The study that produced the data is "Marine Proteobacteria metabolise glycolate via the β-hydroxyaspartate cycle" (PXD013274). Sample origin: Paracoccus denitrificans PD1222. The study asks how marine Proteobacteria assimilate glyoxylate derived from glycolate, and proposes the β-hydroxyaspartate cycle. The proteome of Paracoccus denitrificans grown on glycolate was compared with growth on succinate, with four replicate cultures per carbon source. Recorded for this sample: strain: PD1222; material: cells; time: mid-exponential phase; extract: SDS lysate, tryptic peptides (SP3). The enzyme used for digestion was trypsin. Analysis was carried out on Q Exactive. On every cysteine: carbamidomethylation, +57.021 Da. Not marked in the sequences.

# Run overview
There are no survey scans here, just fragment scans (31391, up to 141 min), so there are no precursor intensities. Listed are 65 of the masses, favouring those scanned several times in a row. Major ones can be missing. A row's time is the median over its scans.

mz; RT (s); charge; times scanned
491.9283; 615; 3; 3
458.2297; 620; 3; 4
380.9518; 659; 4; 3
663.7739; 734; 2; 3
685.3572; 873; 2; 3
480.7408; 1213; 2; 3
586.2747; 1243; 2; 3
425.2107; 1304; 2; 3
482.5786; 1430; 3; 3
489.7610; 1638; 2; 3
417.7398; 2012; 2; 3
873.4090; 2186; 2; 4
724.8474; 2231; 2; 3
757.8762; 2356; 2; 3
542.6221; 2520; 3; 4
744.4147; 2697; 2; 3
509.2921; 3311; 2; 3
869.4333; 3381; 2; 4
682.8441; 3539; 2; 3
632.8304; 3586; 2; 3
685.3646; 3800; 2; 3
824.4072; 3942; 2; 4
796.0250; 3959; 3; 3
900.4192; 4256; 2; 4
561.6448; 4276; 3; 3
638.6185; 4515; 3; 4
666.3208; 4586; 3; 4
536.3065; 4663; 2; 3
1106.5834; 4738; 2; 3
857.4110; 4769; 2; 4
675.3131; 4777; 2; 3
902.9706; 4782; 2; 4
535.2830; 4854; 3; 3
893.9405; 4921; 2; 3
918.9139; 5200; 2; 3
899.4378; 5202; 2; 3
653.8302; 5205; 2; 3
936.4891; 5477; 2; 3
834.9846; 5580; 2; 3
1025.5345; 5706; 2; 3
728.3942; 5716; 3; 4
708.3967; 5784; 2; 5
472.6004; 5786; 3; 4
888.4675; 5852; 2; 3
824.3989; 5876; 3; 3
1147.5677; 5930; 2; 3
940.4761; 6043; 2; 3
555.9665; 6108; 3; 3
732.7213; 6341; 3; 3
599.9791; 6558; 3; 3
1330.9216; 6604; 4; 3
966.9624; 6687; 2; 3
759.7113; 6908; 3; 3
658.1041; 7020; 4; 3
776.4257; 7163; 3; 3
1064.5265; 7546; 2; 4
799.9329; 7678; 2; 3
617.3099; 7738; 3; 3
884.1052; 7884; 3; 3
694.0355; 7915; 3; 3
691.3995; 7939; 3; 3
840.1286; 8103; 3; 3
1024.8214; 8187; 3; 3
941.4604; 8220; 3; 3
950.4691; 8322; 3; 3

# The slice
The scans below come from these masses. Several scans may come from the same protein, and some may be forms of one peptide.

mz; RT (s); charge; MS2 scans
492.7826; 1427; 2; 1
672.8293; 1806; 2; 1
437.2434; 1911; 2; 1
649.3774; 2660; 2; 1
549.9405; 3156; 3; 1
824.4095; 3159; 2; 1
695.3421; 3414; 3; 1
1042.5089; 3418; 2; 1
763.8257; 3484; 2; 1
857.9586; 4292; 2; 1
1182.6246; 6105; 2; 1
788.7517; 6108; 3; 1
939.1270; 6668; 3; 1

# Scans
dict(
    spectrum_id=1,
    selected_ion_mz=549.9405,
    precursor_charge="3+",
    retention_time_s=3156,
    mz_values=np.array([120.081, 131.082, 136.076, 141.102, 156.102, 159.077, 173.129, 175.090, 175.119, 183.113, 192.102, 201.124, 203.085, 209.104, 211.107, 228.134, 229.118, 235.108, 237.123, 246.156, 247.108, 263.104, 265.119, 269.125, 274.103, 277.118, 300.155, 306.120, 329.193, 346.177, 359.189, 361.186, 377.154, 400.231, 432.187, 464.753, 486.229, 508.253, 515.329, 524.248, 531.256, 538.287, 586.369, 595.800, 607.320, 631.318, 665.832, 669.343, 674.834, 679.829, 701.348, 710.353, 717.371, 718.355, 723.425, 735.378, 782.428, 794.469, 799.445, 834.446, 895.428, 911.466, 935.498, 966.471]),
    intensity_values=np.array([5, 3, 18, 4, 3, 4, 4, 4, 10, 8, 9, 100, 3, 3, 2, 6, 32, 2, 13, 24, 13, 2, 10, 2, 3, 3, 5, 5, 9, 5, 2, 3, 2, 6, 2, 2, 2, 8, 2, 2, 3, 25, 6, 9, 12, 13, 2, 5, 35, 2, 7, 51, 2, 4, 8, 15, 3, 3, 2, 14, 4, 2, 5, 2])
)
Sequence: DLASADFELSNRPGR, high, 99%
Protein: Chromosome partitioning protein ParA (Pden_0006, A1AXX9)
Assigned peaks: 201.124 [a2]; 710.353 [y13(2+)]; 674.834 [y12(2+)]; 229.118 [b2]; 538.287 [y9(2+)]; 631.318 [y11(2+)]; 175.119 [y1]; 595.800 [y10(2+)]; 329.193 [y3]; 701.348 [y13-H2O(2+)]; 400.231 [y7(2+)]; 300.155 [b3]; 120.081 [imm F]; 669.343 [y6-NH3]; 159.077 [internal AS]; 782.428 [y7-NH3]; 131.082 [internal AS-CO]; 274.103 [internal SAD]; 277.118 [internal FE]; 211.107 [b2-H2O]; 911.466 [y8-NH3]; 665.832 [y12-H2O(2+)]; 235.108 [internal DF-CO]; 263.104 [internal DF]; 464.753 [y8(2+)]

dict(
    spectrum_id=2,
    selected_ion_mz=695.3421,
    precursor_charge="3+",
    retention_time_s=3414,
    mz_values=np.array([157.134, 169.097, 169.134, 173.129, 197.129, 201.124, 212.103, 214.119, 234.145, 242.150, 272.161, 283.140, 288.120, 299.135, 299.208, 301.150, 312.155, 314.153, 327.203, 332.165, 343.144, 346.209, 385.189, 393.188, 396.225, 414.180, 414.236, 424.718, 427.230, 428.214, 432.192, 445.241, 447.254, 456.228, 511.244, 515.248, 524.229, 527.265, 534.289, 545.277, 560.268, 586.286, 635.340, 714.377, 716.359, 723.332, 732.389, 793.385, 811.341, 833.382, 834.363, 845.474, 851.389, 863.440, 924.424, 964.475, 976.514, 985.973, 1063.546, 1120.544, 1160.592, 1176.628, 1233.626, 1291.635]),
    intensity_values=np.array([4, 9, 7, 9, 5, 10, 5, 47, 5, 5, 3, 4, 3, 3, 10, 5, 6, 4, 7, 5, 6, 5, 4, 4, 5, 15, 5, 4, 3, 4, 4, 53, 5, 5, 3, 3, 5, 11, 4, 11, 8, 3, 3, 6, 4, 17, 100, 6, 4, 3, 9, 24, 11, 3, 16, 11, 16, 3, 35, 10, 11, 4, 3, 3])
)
Sequence: LSEAPSHAMPVLQYDPNSK, high, 99%
Protein: Chromosome partitioning protein ParA (Pden_0006, A1AXX9)
Assigned peaks: 445.241 [y4]; 214.119 [y4-H2O(2+)]; 1063.546 [y9]; 723.332 [y6]; 924.424 [b9]; 851.389 [y7]; 964.475 [y8]; 1160.592 [y10]; 201.124 [b2]; 1120.544 [b11]; 173.129 [a2]; 169.097 [internal AP]; 834.363 [y7-NH3]; 560.268 [y5]; 169.134 [internal PV-CO]; 793.385 [b8]; 312.155 [b3-H2O]; 197.129 [internal PV]; 242.150 [internal LQ]; 212.103 [internal PN]; 524.229 [internal PSHAM]; 234.145 [y2]; 428.214 [y4-NH3]; 393.188 [internal APSH]; 716.359 [internal PVLQYD]; 833.382 [y7-H2O]; 427.230 [y4-H2O]; 1233.626 [b12]; 288.120 [internal SEA]; 1291.635 [y11]; 985.973 [y18(2+)]; 511.244 [b10(2+)]; 299.135 [internal PNS]

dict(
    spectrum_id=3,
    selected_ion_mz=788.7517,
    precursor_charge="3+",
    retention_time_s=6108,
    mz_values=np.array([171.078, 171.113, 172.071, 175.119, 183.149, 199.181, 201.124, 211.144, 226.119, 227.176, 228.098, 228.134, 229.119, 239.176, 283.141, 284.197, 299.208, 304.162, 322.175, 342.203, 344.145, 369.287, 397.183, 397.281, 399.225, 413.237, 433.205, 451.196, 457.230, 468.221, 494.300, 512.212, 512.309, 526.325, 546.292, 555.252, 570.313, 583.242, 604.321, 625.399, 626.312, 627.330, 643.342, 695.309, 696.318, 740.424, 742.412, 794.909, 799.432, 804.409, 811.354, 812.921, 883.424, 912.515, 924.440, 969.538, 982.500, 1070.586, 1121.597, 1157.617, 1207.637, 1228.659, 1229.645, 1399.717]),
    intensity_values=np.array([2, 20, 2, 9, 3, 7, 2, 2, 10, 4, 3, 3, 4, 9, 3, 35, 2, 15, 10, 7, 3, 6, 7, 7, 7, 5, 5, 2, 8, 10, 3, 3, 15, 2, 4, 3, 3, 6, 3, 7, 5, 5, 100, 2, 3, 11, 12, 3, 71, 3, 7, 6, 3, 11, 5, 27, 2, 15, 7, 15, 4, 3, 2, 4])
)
Sequence: VAIIDLDPQGNASTGLGVPLEER, high, 99%
Protein: Chromosome partitioning protein ParA (Pden_0006, A1AXX9)
Assigned peaks: 643.342 [y5]; 799.432 [y7]; 284.197 [b3]; 969.538 [y9]; 171.113 [b2]; 1070.586 [y10]; 304.162 [y2]; 1157.617 [y11]; 512.309 [b5]; 742.412 [y6]; 912.515 [y8]; 740.424 [b7]; 468.221 [internal PQGNA]; 322.175 [y5(2+)]; 226.119 [internal PQ]; 175.119 [y1]; 457.230 [internal IDLD]; 397.281 [b4]; 397.183 [internal PQGN]; 342.203 [internal IID]; 199.181 [internal II-CO]; 625.399 [b6]; 369.287 [a4]; 812.921 [y16(2+)]; 626.312 [y5-NH3]; 433.205 [y3]; 413.237 [internal AIID]; 229.119 [internal ID]; 1207.637 [b12]; 1399.717 [y14]; 227.176 [internal II]; 546.292 [y4]; 570.313 [y11-H2O(2+)]; 555.252 [internal PQGNAS]; 1228.659 [y12]; 804.409 [y16-NH3(2+)]; 228.134 [internal GLG]; 283.141 [internal PQG]; 494.300 [b5-H2O]; 344.145 [internal DLD]; 183.149 [internal PL-CO]; 201.124 [internal ID-CO]; 211.144 [internal PL]; 172.071 [internal GN]

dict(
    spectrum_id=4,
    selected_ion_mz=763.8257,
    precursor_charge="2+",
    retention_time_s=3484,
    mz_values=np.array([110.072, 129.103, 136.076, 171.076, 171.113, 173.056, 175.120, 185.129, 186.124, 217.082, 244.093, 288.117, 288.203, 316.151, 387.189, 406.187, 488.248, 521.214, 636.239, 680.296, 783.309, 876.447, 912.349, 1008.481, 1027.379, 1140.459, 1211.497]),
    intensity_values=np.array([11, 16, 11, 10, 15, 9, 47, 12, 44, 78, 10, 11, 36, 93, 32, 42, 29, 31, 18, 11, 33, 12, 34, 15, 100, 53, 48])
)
Sequence: TDVALDEFDDCAR, high, 99%
Protein: Probable sugar-binding periplasmic protein (Pden_3404, A1B7I1)
Assigned peaks: 1027.379 [y8]; 316.151 [b3]; 217.082 [b2]; 1140.459 [y9]; 1211.497 [y10]; 175.120 [y1]; 406.187 [y3]; 912.349 [y7]; 783.309 [y6]; 387.189 [b4]; 521.214 [y4]; 636.239 [y5]; 171.113 [internal VA]; 185.129 [internal AL]

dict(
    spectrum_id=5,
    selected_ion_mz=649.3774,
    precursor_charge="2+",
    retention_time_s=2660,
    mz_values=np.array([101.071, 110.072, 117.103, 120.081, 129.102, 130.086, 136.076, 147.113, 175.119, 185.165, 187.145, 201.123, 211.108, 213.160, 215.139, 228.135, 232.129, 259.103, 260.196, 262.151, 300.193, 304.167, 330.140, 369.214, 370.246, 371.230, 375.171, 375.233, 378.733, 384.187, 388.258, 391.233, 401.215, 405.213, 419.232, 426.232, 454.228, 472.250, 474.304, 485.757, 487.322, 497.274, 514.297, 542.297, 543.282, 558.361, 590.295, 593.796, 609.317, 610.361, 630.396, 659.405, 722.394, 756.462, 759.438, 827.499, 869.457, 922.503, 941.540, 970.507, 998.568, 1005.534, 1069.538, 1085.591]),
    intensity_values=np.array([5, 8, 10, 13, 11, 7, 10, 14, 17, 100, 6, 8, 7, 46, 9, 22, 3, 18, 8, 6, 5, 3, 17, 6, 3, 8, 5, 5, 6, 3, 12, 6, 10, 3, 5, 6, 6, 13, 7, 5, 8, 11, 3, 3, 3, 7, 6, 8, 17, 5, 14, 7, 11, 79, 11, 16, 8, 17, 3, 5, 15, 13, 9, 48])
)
Sequence: VLSGNAPTAVQLK, high, 99%
Protein: Probable sugar-binding periplasmic protein (Pden_3404, A1B7I1)
Assigned peaks: 185.165 [a2]; 756.462 [y7]; 1085.591 [y11]; 213.160 [b2]; 228.135 [internal VQ]; 259.103 [internal SGN]; 330.140 [internal SGNA]; 827.499 [y8]; 998.568 [y10]; 147.113 [y1]; 388.258 [y3]; 129.102 [y1-H2O]; 722.394 [b8-H2O]; 497.274 [internal PTAVQ]; 487.322 [y4]; 371.230 [y3-NH3]; 201.123 [internal LS]; 260.196 [y2]; 659.405 [y6]; 130.086 [y1-NH3]; 558.361 [y5]; 454.228 [b5-NH3]; 378.733 [y7(2+)]; 369.214 [internal PTAV]; 300.193 [b3]; 101.071 [imm Q]; 542.297 [b6]; 941.540 [y9]; 370.246 [y3-H2O]; 514.297 [a6]; 384.187 [internal NAPT]

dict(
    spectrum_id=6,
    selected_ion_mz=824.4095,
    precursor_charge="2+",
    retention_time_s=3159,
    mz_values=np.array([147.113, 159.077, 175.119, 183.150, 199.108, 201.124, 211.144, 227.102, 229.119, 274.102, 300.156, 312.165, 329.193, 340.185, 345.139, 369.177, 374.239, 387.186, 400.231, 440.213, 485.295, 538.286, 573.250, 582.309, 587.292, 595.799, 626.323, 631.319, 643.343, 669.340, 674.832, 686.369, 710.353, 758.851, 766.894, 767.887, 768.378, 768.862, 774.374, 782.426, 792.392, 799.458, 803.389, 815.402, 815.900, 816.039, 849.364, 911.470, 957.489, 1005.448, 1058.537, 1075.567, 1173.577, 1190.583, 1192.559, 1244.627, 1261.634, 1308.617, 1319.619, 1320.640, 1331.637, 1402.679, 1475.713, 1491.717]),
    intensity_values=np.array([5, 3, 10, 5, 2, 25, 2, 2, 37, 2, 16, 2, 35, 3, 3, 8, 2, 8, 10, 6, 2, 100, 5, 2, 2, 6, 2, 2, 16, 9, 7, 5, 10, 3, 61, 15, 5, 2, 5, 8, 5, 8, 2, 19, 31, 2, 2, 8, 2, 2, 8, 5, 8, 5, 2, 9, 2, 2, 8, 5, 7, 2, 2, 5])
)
The same neutral mass as scan 1, at another charge and at about the same time. Recurring here: that scan's y1, y3, y7(2+), y9(2+), y10(2+), y11(2+), y12(2+) and y13(2+).
Sequence: DLASADFELSNRPGR, high, 99%
Protein: Chromosome partitioning protein ParA (Pden_0006, A1AXX9)
Assigned peaks: 538.286 [y9(2+)]; 766.894 [y14(2+)]; 229.119 [b2]; 329.193 [y3]; 815.900 [precursor-NH3(2+)]; 201.124 [a2]; 815.402 [precursor-H2O(2+)]; 300.156 [b3]; 400.231 [y7(2+)]; 710.353 [y13(2+)]; 175.119 [y1]; 669.340 [y6-NH3]; 799.458 [y7]; 369.177 [b4-H2O]; 387.186 [b4]; 782.426 [y7-NH3]; 911.470 [y8-NH3]; 1058.537 [y9-NH3]; 1319.619 [b12]; 1173.577 [y10-NH3]; 674.832 [y12(2+)]; 1331.637 [y12-NH3]; 595.799 [y10(2+)]; 440.213 [b5-H2O]; 1075.567 [y9]; 686.369 [y6]; 573.250 [b6]; 1190.583 [y10]; 159.077 [internal AS]; 345.139 [internal ASAD]; 631.319 [y11(2+)]; 849.364 [b8]; 587.292 [y10-NH3(2+)]; 1261.634 [y11]; 485.295 [y4]; 582.309 [y5-NH3]; 1402.679 [y13-NH3]; 312.165 [y3-NH3]; 274.102 [internal SAD]

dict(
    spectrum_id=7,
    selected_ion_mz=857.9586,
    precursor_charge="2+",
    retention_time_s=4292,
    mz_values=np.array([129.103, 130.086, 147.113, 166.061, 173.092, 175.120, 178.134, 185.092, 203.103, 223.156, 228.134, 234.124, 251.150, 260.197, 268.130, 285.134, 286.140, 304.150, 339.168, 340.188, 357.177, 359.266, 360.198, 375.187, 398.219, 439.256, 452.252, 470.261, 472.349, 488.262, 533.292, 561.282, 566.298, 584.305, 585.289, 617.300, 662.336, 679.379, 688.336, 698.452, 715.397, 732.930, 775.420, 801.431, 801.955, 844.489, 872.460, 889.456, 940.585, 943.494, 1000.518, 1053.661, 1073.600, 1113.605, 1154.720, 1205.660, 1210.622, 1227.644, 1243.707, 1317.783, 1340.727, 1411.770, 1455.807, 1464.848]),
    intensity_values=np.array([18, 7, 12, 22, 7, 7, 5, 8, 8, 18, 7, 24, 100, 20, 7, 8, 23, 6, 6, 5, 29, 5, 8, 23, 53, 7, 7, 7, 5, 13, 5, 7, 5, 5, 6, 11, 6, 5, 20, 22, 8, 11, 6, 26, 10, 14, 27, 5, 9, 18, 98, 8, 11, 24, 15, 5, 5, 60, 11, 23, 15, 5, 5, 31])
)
Sequence: TTTAINLGAALAEQGQR, high, 99%
Protein: Chromosome partitioning protein ParA (Pden_0006, A1AXX9)
Assigned peaks: 1000.518 [y10]; 1227.644 [b13]; 357.177 [b4-H2O]; 872.460 [y8]; 1113.605 [y11]; 375.187 [b4]; 286.140 [b3-H2O]; 688.336 [y6]; 943.494 [y9]; 1340.727 [y13]; 617.300 [y5]; 185.092 [b2-H2O]; 203.103 [b2]; 715.397 [b7]; 360.198 [y3]; 175.120 [y1]; 228.134 [internal IN]; 470.261 [b5-H2O]; 173.092 [internal TA]; 585.289 [b6-NH3]; 304.150 [b3]; 584.305 [b6-H2O]; 1210.622 [b13-NH3]; 1411.770 [y14]
Probable second peptide in the scan: LHFYTLNKPELVLK, charge 2, m/z 858.00; its peaks: 147.113 [y1]; 251.150 [b2]; 260.197 [y2]; 359.266 [y3]; 398.219 [b3]; 472.349 [y4]; 561.282 [b4]; 889.456 [b7]; 940.585 [y8]; 1053.661 [y9]; 1154.720 [y10]; 1317.783 [y11]; 1455.807 [b12]; 1464.848 [y12]

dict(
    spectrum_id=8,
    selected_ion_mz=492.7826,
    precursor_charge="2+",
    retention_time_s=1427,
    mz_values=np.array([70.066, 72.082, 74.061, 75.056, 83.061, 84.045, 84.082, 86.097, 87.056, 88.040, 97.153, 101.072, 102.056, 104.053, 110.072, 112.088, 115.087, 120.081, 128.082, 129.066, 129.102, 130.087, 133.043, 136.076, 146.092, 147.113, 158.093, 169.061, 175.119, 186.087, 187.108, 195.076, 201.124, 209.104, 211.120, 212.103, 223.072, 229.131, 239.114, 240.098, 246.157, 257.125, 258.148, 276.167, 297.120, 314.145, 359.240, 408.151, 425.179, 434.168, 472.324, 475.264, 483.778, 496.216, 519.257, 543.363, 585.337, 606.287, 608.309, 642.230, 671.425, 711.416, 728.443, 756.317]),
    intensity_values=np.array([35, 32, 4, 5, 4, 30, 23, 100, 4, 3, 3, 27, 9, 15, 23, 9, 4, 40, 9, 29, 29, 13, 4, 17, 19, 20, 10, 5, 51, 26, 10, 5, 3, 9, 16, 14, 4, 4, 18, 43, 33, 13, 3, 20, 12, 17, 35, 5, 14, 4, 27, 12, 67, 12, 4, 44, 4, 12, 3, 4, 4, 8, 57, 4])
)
Sequence: QQGQALLAR, high, 99%
Protein: Probable sugar-binding periplasmic protein (Pden_3404, A1B7I1)
Assigned peaks: 86.097 [imm L/I]; 483.778 [precursor-H2O(2+)]; 728.443 [y7]; 175.119 [y1]; 543.363 [y5]; 240.098 [b2-NH3]; 359.240 [y3]; 246.157 [y2]; 84.045 [imm Q-NH3]; 472.324 [y4]; 101.072 [a1]; 186.087 [internal QG]; 239.114 [b2-H2O]; 314.145 [b3]; 425.179 [b4-NH3]; 257.125 [b2]; 496.216 [b5-NH3]; 297.120 [b3-NH3]; 158.093 [y1-NH3]; 112.088 [imm R-NH3]; 711.416 [y7-NH3]; 229.131 [a2]; 671.425 [y6]; 608.309 [b6-H2O]

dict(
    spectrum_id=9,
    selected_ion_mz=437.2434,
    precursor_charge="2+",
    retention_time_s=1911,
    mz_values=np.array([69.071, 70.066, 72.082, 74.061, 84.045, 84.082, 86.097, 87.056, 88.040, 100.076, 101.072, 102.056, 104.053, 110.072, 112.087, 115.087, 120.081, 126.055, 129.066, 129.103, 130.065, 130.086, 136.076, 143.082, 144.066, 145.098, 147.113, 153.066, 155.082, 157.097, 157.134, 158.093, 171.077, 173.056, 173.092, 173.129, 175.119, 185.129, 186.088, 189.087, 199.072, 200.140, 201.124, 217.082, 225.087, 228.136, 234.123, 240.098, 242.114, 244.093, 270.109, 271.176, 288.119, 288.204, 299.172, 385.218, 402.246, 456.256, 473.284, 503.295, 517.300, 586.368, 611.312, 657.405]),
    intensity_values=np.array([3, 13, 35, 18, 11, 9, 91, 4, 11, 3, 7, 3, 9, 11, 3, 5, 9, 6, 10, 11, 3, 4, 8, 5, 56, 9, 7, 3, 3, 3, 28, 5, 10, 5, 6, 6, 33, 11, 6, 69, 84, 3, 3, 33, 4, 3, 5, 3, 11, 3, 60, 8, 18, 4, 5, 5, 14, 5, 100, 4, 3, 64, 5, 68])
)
Sequence: DTAIANLR, high, 99%
Protein: Chromosome partitioning protein ParA (Pden_0006, A1AXX9)
Assigned peaks: 473.284 [y4]; 86.097 [imm L/I]; 199.072 [b2-H2O]; 189.087 [a2]; 657.405 [y6]; 586.368 [y5]; 270.109 [b3-H2O]; 175.119 [y1]; 217.082 [b2]; 157.134 [internal AI-CO]; 74.061 [imm T]; 288.119 [b3]; 402.246 [y3]; 88.040 [a1]; 185.129 [internal AI]; 145.098 [internal TA-CO]; 271.176 [y2-NH3]; 173.092 [internal TA]; 186.088 [internal AN]; 385.218 [y3-NH3]; 299.172 [internal IAN]; 456.256 [y4-NH3]; 158.093 [y1-NH3]; 87.056 [imm N]; 288.204 [y2]; 112.087 [imm R-NH3]; 155.082 [internal TA-H2O]; 200.140 [internal NL-CO]; 228.136 [internal NL]

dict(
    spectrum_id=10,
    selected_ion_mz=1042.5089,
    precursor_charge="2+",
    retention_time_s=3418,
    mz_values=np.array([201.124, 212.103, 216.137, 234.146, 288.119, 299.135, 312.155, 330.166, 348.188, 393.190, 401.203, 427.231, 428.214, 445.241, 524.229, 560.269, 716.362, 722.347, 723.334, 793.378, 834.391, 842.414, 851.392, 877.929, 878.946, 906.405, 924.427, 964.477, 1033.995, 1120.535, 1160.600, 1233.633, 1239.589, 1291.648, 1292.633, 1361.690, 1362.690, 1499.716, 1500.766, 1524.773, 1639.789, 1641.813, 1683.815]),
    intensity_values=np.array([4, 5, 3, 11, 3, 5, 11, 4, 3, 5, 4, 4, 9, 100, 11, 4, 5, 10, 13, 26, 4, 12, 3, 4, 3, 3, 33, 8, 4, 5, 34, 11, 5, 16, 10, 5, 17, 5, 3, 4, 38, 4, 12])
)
Same neutral mass as scan 2, in a different charge state and at about the same time. Shared peaks include scan 2's y2, y4, y5, y6, y7, y8, y10 and y11.
Sequence: LSEAPSHAMPVLQYDPNSK, high, 99%
Protein: Chromosome partitioning protein ParA (Pden_0006, A1AXX9)
Assigned peaks: 445.241 [y4]; 1639.789 [b15]; 1160.600 [y10]; 924.427 [b9]; 793.378 [b8]; 1362.690 [y12]; 1291.648 [y11]; 723.334 [y6]; 842.414 [y15(2+)]; 1683.815 [y15]; 1233.633 [b12]; 312.155 [b3-H2O]; 524.229 [internal PSHAM]; 234.146 [y2]; 722.347 [b7]; 428.214 [y4-NH3]; 964.477 [y8]; 393.190 [internal APSH]; 1120.535 [b11]; 716.362 [internal PVLQYD]; 212.103 [internal PN]; 299.135 [internal PNS]; 1361.690 [b13]; 330.166 [b3]; 877.929 [y16(2+)]; 1033.995 [precursor-NH3(2+)]; 401.203 [b4]; 201.124 [b2]; 1524.773 [b14]; 560.269 [y5]; 427.231 [y4-H2O]; 906.405 [b9-H2O]; 851.392 [y7]; 348.188 [y3]; 288.119 [internal SEA]; 216.137 [y2-H2O]

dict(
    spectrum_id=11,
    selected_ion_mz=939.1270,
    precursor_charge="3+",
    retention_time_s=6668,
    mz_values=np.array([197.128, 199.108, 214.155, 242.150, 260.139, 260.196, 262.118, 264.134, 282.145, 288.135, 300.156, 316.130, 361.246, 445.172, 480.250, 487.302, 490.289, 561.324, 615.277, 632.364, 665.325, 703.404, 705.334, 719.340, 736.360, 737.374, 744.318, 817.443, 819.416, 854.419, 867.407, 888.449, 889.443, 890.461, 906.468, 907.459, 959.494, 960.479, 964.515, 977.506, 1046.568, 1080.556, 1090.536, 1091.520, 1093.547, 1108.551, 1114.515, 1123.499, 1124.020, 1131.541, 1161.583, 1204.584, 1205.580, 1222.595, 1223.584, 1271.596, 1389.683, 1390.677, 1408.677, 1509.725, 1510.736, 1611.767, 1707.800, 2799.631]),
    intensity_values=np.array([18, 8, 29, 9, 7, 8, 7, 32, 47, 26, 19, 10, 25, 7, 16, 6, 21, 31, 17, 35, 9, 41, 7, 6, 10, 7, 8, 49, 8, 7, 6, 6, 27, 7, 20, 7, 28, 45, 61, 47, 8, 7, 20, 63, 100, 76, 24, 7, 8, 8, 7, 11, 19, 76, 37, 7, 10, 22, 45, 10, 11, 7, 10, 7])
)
Sequence: QILDEHGIAMPTTWEEFNAAAETLK, high, 99%
Protein: Probable sugar-binding periplasmic protein (Pden_3404, A1B7I1)
Assigned peaks: 1093.547 [y10]; 1108.551 [b10]; 1222.595 [y11]; 1091.520 [b10-NH3]; 964.515 [y9]; 817.443 [y8]; 977.506 [b9]; 282.145 [internal PTT-H2O]; 960.479 [b9-NH3]; 1408.677 [y12]; 703.404 [y7]; 632.364 [y6]; 561.324 [y5]; 214.155 [a2]; 959.494 [b9-H2O]; 889.443 [b8-NH3]; 288.135 [internal TW]; 361.246 [y3]; 1390.677 [b13-NH3]; 490.289 [y4]; 906.468 [b8]; 1090.536 [b10-H2O]; 1205.580 [b11]; 300.156 [internal PTT]; 615.277 [internal PTTWE]; 480.250 [b9-H2O(2+)]; 1510.736 [y13 isotope]; 1204.584 [y11-H2O]; 1509.725 [y13]; 736.360 [b6]; 1707.800 [y15]; 316.130 [internal WE]; 1389.683 [b13-H2O]; 242.150 [b2]; 260.196 [y2]; 199.108 [internal PT]; 744.318 [internal PTTWEE]; 445.172 [internal WEE]; 260.139 [internal TW-CO]; 1080.556 [a10]; 854.419 [y15(2+)]; 262.118 [internal FN]; 719.340 [b6-NH3]; 888.449 [b8-H2O]

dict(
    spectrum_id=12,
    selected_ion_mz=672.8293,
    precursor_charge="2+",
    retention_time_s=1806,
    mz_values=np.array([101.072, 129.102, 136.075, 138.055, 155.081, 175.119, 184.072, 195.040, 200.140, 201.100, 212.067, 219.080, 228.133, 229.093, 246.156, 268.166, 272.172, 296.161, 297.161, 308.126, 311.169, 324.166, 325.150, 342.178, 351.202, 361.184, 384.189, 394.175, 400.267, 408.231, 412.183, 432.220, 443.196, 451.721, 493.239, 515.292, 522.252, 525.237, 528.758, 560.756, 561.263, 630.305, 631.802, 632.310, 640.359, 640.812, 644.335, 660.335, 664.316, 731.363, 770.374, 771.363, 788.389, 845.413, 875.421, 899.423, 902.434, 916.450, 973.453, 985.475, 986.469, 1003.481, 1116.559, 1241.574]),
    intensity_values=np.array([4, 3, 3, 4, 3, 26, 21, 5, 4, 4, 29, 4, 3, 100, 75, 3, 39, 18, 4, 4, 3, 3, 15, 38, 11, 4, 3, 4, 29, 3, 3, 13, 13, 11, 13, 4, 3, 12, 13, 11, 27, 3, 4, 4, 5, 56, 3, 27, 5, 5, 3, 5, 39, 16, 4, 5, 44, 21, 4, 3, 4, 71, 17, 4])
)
Sequence: NNLSQQVEADAR, high, 99%
Protein: Chromosome partitioning protein ParA (Pden_0006, A1AXX9)
Assigned peaks: 229.093 [b2]; 246.156 [y2]; 1003.481 [y9]; 788.389 [y7]; 342.178 [b3]; 212.067 [b2-NH3]; 660.335 [y6]; 561.263 [y5]; 175.119 [y1]; 916.450 [y8]; 1116.559 [y10]; 325.150 [b3-NH3]; 493.239 [y9-H2O(2+)]; 432.220 [y4]; 664.316 [precursor-NH3(2+)]; 899.423 [y8-NH3]; 771.363 [y7-NH3]; 200.140 [internal NL-CO]; 101.072 [imm Q]; 361.184 [y3]; 201.100 [a2]; 412.183 [b4-NH3]; 324.166 [b3-H2O]; 228.133 [internal NL]; 985.475 [y9-H2O]; 770.374 [y7-H2O]

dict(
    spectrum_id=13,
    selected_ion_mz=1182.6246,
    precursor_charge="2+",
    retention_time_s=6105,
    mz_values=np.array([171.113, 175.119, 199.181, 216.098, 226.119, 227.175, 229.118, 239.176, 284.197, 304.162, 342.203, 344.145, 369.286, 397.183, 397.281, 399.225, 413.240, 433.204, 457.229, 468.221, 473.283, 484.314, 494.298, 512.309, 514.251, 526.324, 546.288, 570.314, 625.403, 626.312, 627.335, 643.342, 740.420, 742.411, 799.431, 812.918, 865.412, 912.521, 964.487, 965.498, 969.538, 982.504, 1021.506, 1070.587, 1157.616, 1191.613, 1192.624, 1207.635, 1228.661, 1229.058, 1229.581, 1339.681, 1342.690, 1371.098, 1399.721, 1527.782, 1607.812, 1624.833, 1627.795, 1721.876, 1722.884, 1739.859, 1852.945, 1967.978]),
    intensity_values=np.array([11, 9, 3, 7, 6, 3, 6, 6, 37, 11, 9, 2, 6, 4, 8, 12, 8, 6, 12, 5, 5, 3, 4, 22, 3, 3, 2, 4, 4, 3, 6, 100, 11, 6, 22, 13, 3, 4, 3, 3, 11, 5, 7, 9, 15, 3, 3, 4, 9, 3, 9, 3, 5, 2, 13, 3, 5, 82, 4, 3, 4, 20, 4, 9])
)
The same neutral mass as scan 3, in a different charge state and at about the same time. The peaks in common include that scan's y7, y8, y9, y10, y11, y12, y14 and y16(2+).
Sequence: VAIIDLDPQGNASTGLGVPLEER, high, 99%
Protein: Chromosome partitioning protein ParA (Pden_0006, A1AXX9)
Assigned peaks: 643.342 [y5]; 1624.833 [y16]; 284.197 [b3]; 512.309 [b5]; 799.431 [y7]; 1739.859 [y17]; 1157.616 [y11]; 1399.721 [y14]; 812.918 [y16(2+)]; 457.229 [internal IDLD]; 304.162 [y2]; 969.538 [y9]; 171.113 [b2]; 740.420 [b7]; 1228.661 [y12]; 342.203 [internal IID]; 1967.978 [y19]; 175.119 [y1]; 1070.587 [y10]; 413.240 [internal AIID]; 397.281 [b4]; 742.411 [y6]; 433.204 [y3]; 369.286 [a4]; 226.119 [internal PQ]; 229.118 [internal ID]; 468.221 [internal PQGNA]; 1342.690 [y13]; 1607.812 [y16-NH3]; 912.521 [y8]; 1852.945 [y18]; 494.298 [b5-H2O]; 397.183 [internal PQGN]; 1207.635 [b12]; 199.181 [internal II-CO]; 1527.782 [y15]; 626.312 [y5-NH3]; 484.314 [a5]; 227.175 [internal II]; 546.288 [y4]; 344.145 [internal DLD]

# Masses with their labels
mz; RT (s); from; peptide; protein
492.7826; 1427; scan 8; QQGQALLAR; Probable sugar-binding periplasmic protein (A1B7I1)
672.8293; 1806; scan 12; NNLSQQVEADAR; Chromosome partitioning protein ParA (A1AXX9)
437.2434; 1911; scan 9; DTAIANLR; Chromosome partitioning protein ParA (A1AXX9)
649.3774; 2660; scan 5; VLSGNAPTAVQLK; Probable sugar-binding periplasmic protein (A1B7I1)
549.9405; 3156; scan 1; DLASADFELSNRPGR; Chromosome partitioning protein ParA (A1AXX9)
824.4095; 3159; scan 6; DLASADFELSNRPGR; Chromosome partitioning protein ParA (A1AXX9)
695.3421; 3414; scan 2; LSEAPSHAMPVLQYDPNSK; Chromosome partitioning protein ParA (A1AXX9)
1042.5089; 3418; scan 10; LSEAPSHAMPVLQYDPNSK; Chromosome partitioning protein ParA (A1AXX9)
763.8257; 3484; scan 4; TDVALDEFDDCAR; Probable sugar-binding periplasmic protein (A1B7I1)
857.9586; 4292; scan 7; TTTAINLGAALAEQGQR; Chromosome partitioning protein ParA (A1AXX9)
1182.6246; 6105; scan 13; VAIIDLDPQGNASTGLGVPLEER; Chromosome partitioning protein ParA (A1AXX9)
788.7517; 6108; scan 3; VAIIDLDPQGNASTGLGVPLEER; Chromosome partitioning protein ParA (A1AXX9)
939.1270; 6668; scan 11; QILDEHGIAMPTTWEEFNAAAETLK; Probable sugar-binding periplasmic protein (A1B7I1)

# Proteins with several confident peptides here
- Scans 1, 2, 3, 6, 7, 9, 10, 12 and 13: 6 peptides of Chromosome partitioning protein ParA (Pden_0006, A1AXX9). These scans cover residues 19-58, 78-85, 92-106, 191-202 and 220-238 of its 258 residues.
- Scans 4, 5, 8 and 11: 4 peptides of Probable sugar-binding periplasmic protein (Pden_3404, A1B7I1). These scans cover residues 75-87, 148-172, 309-317 and 339-351 of its 413 residues.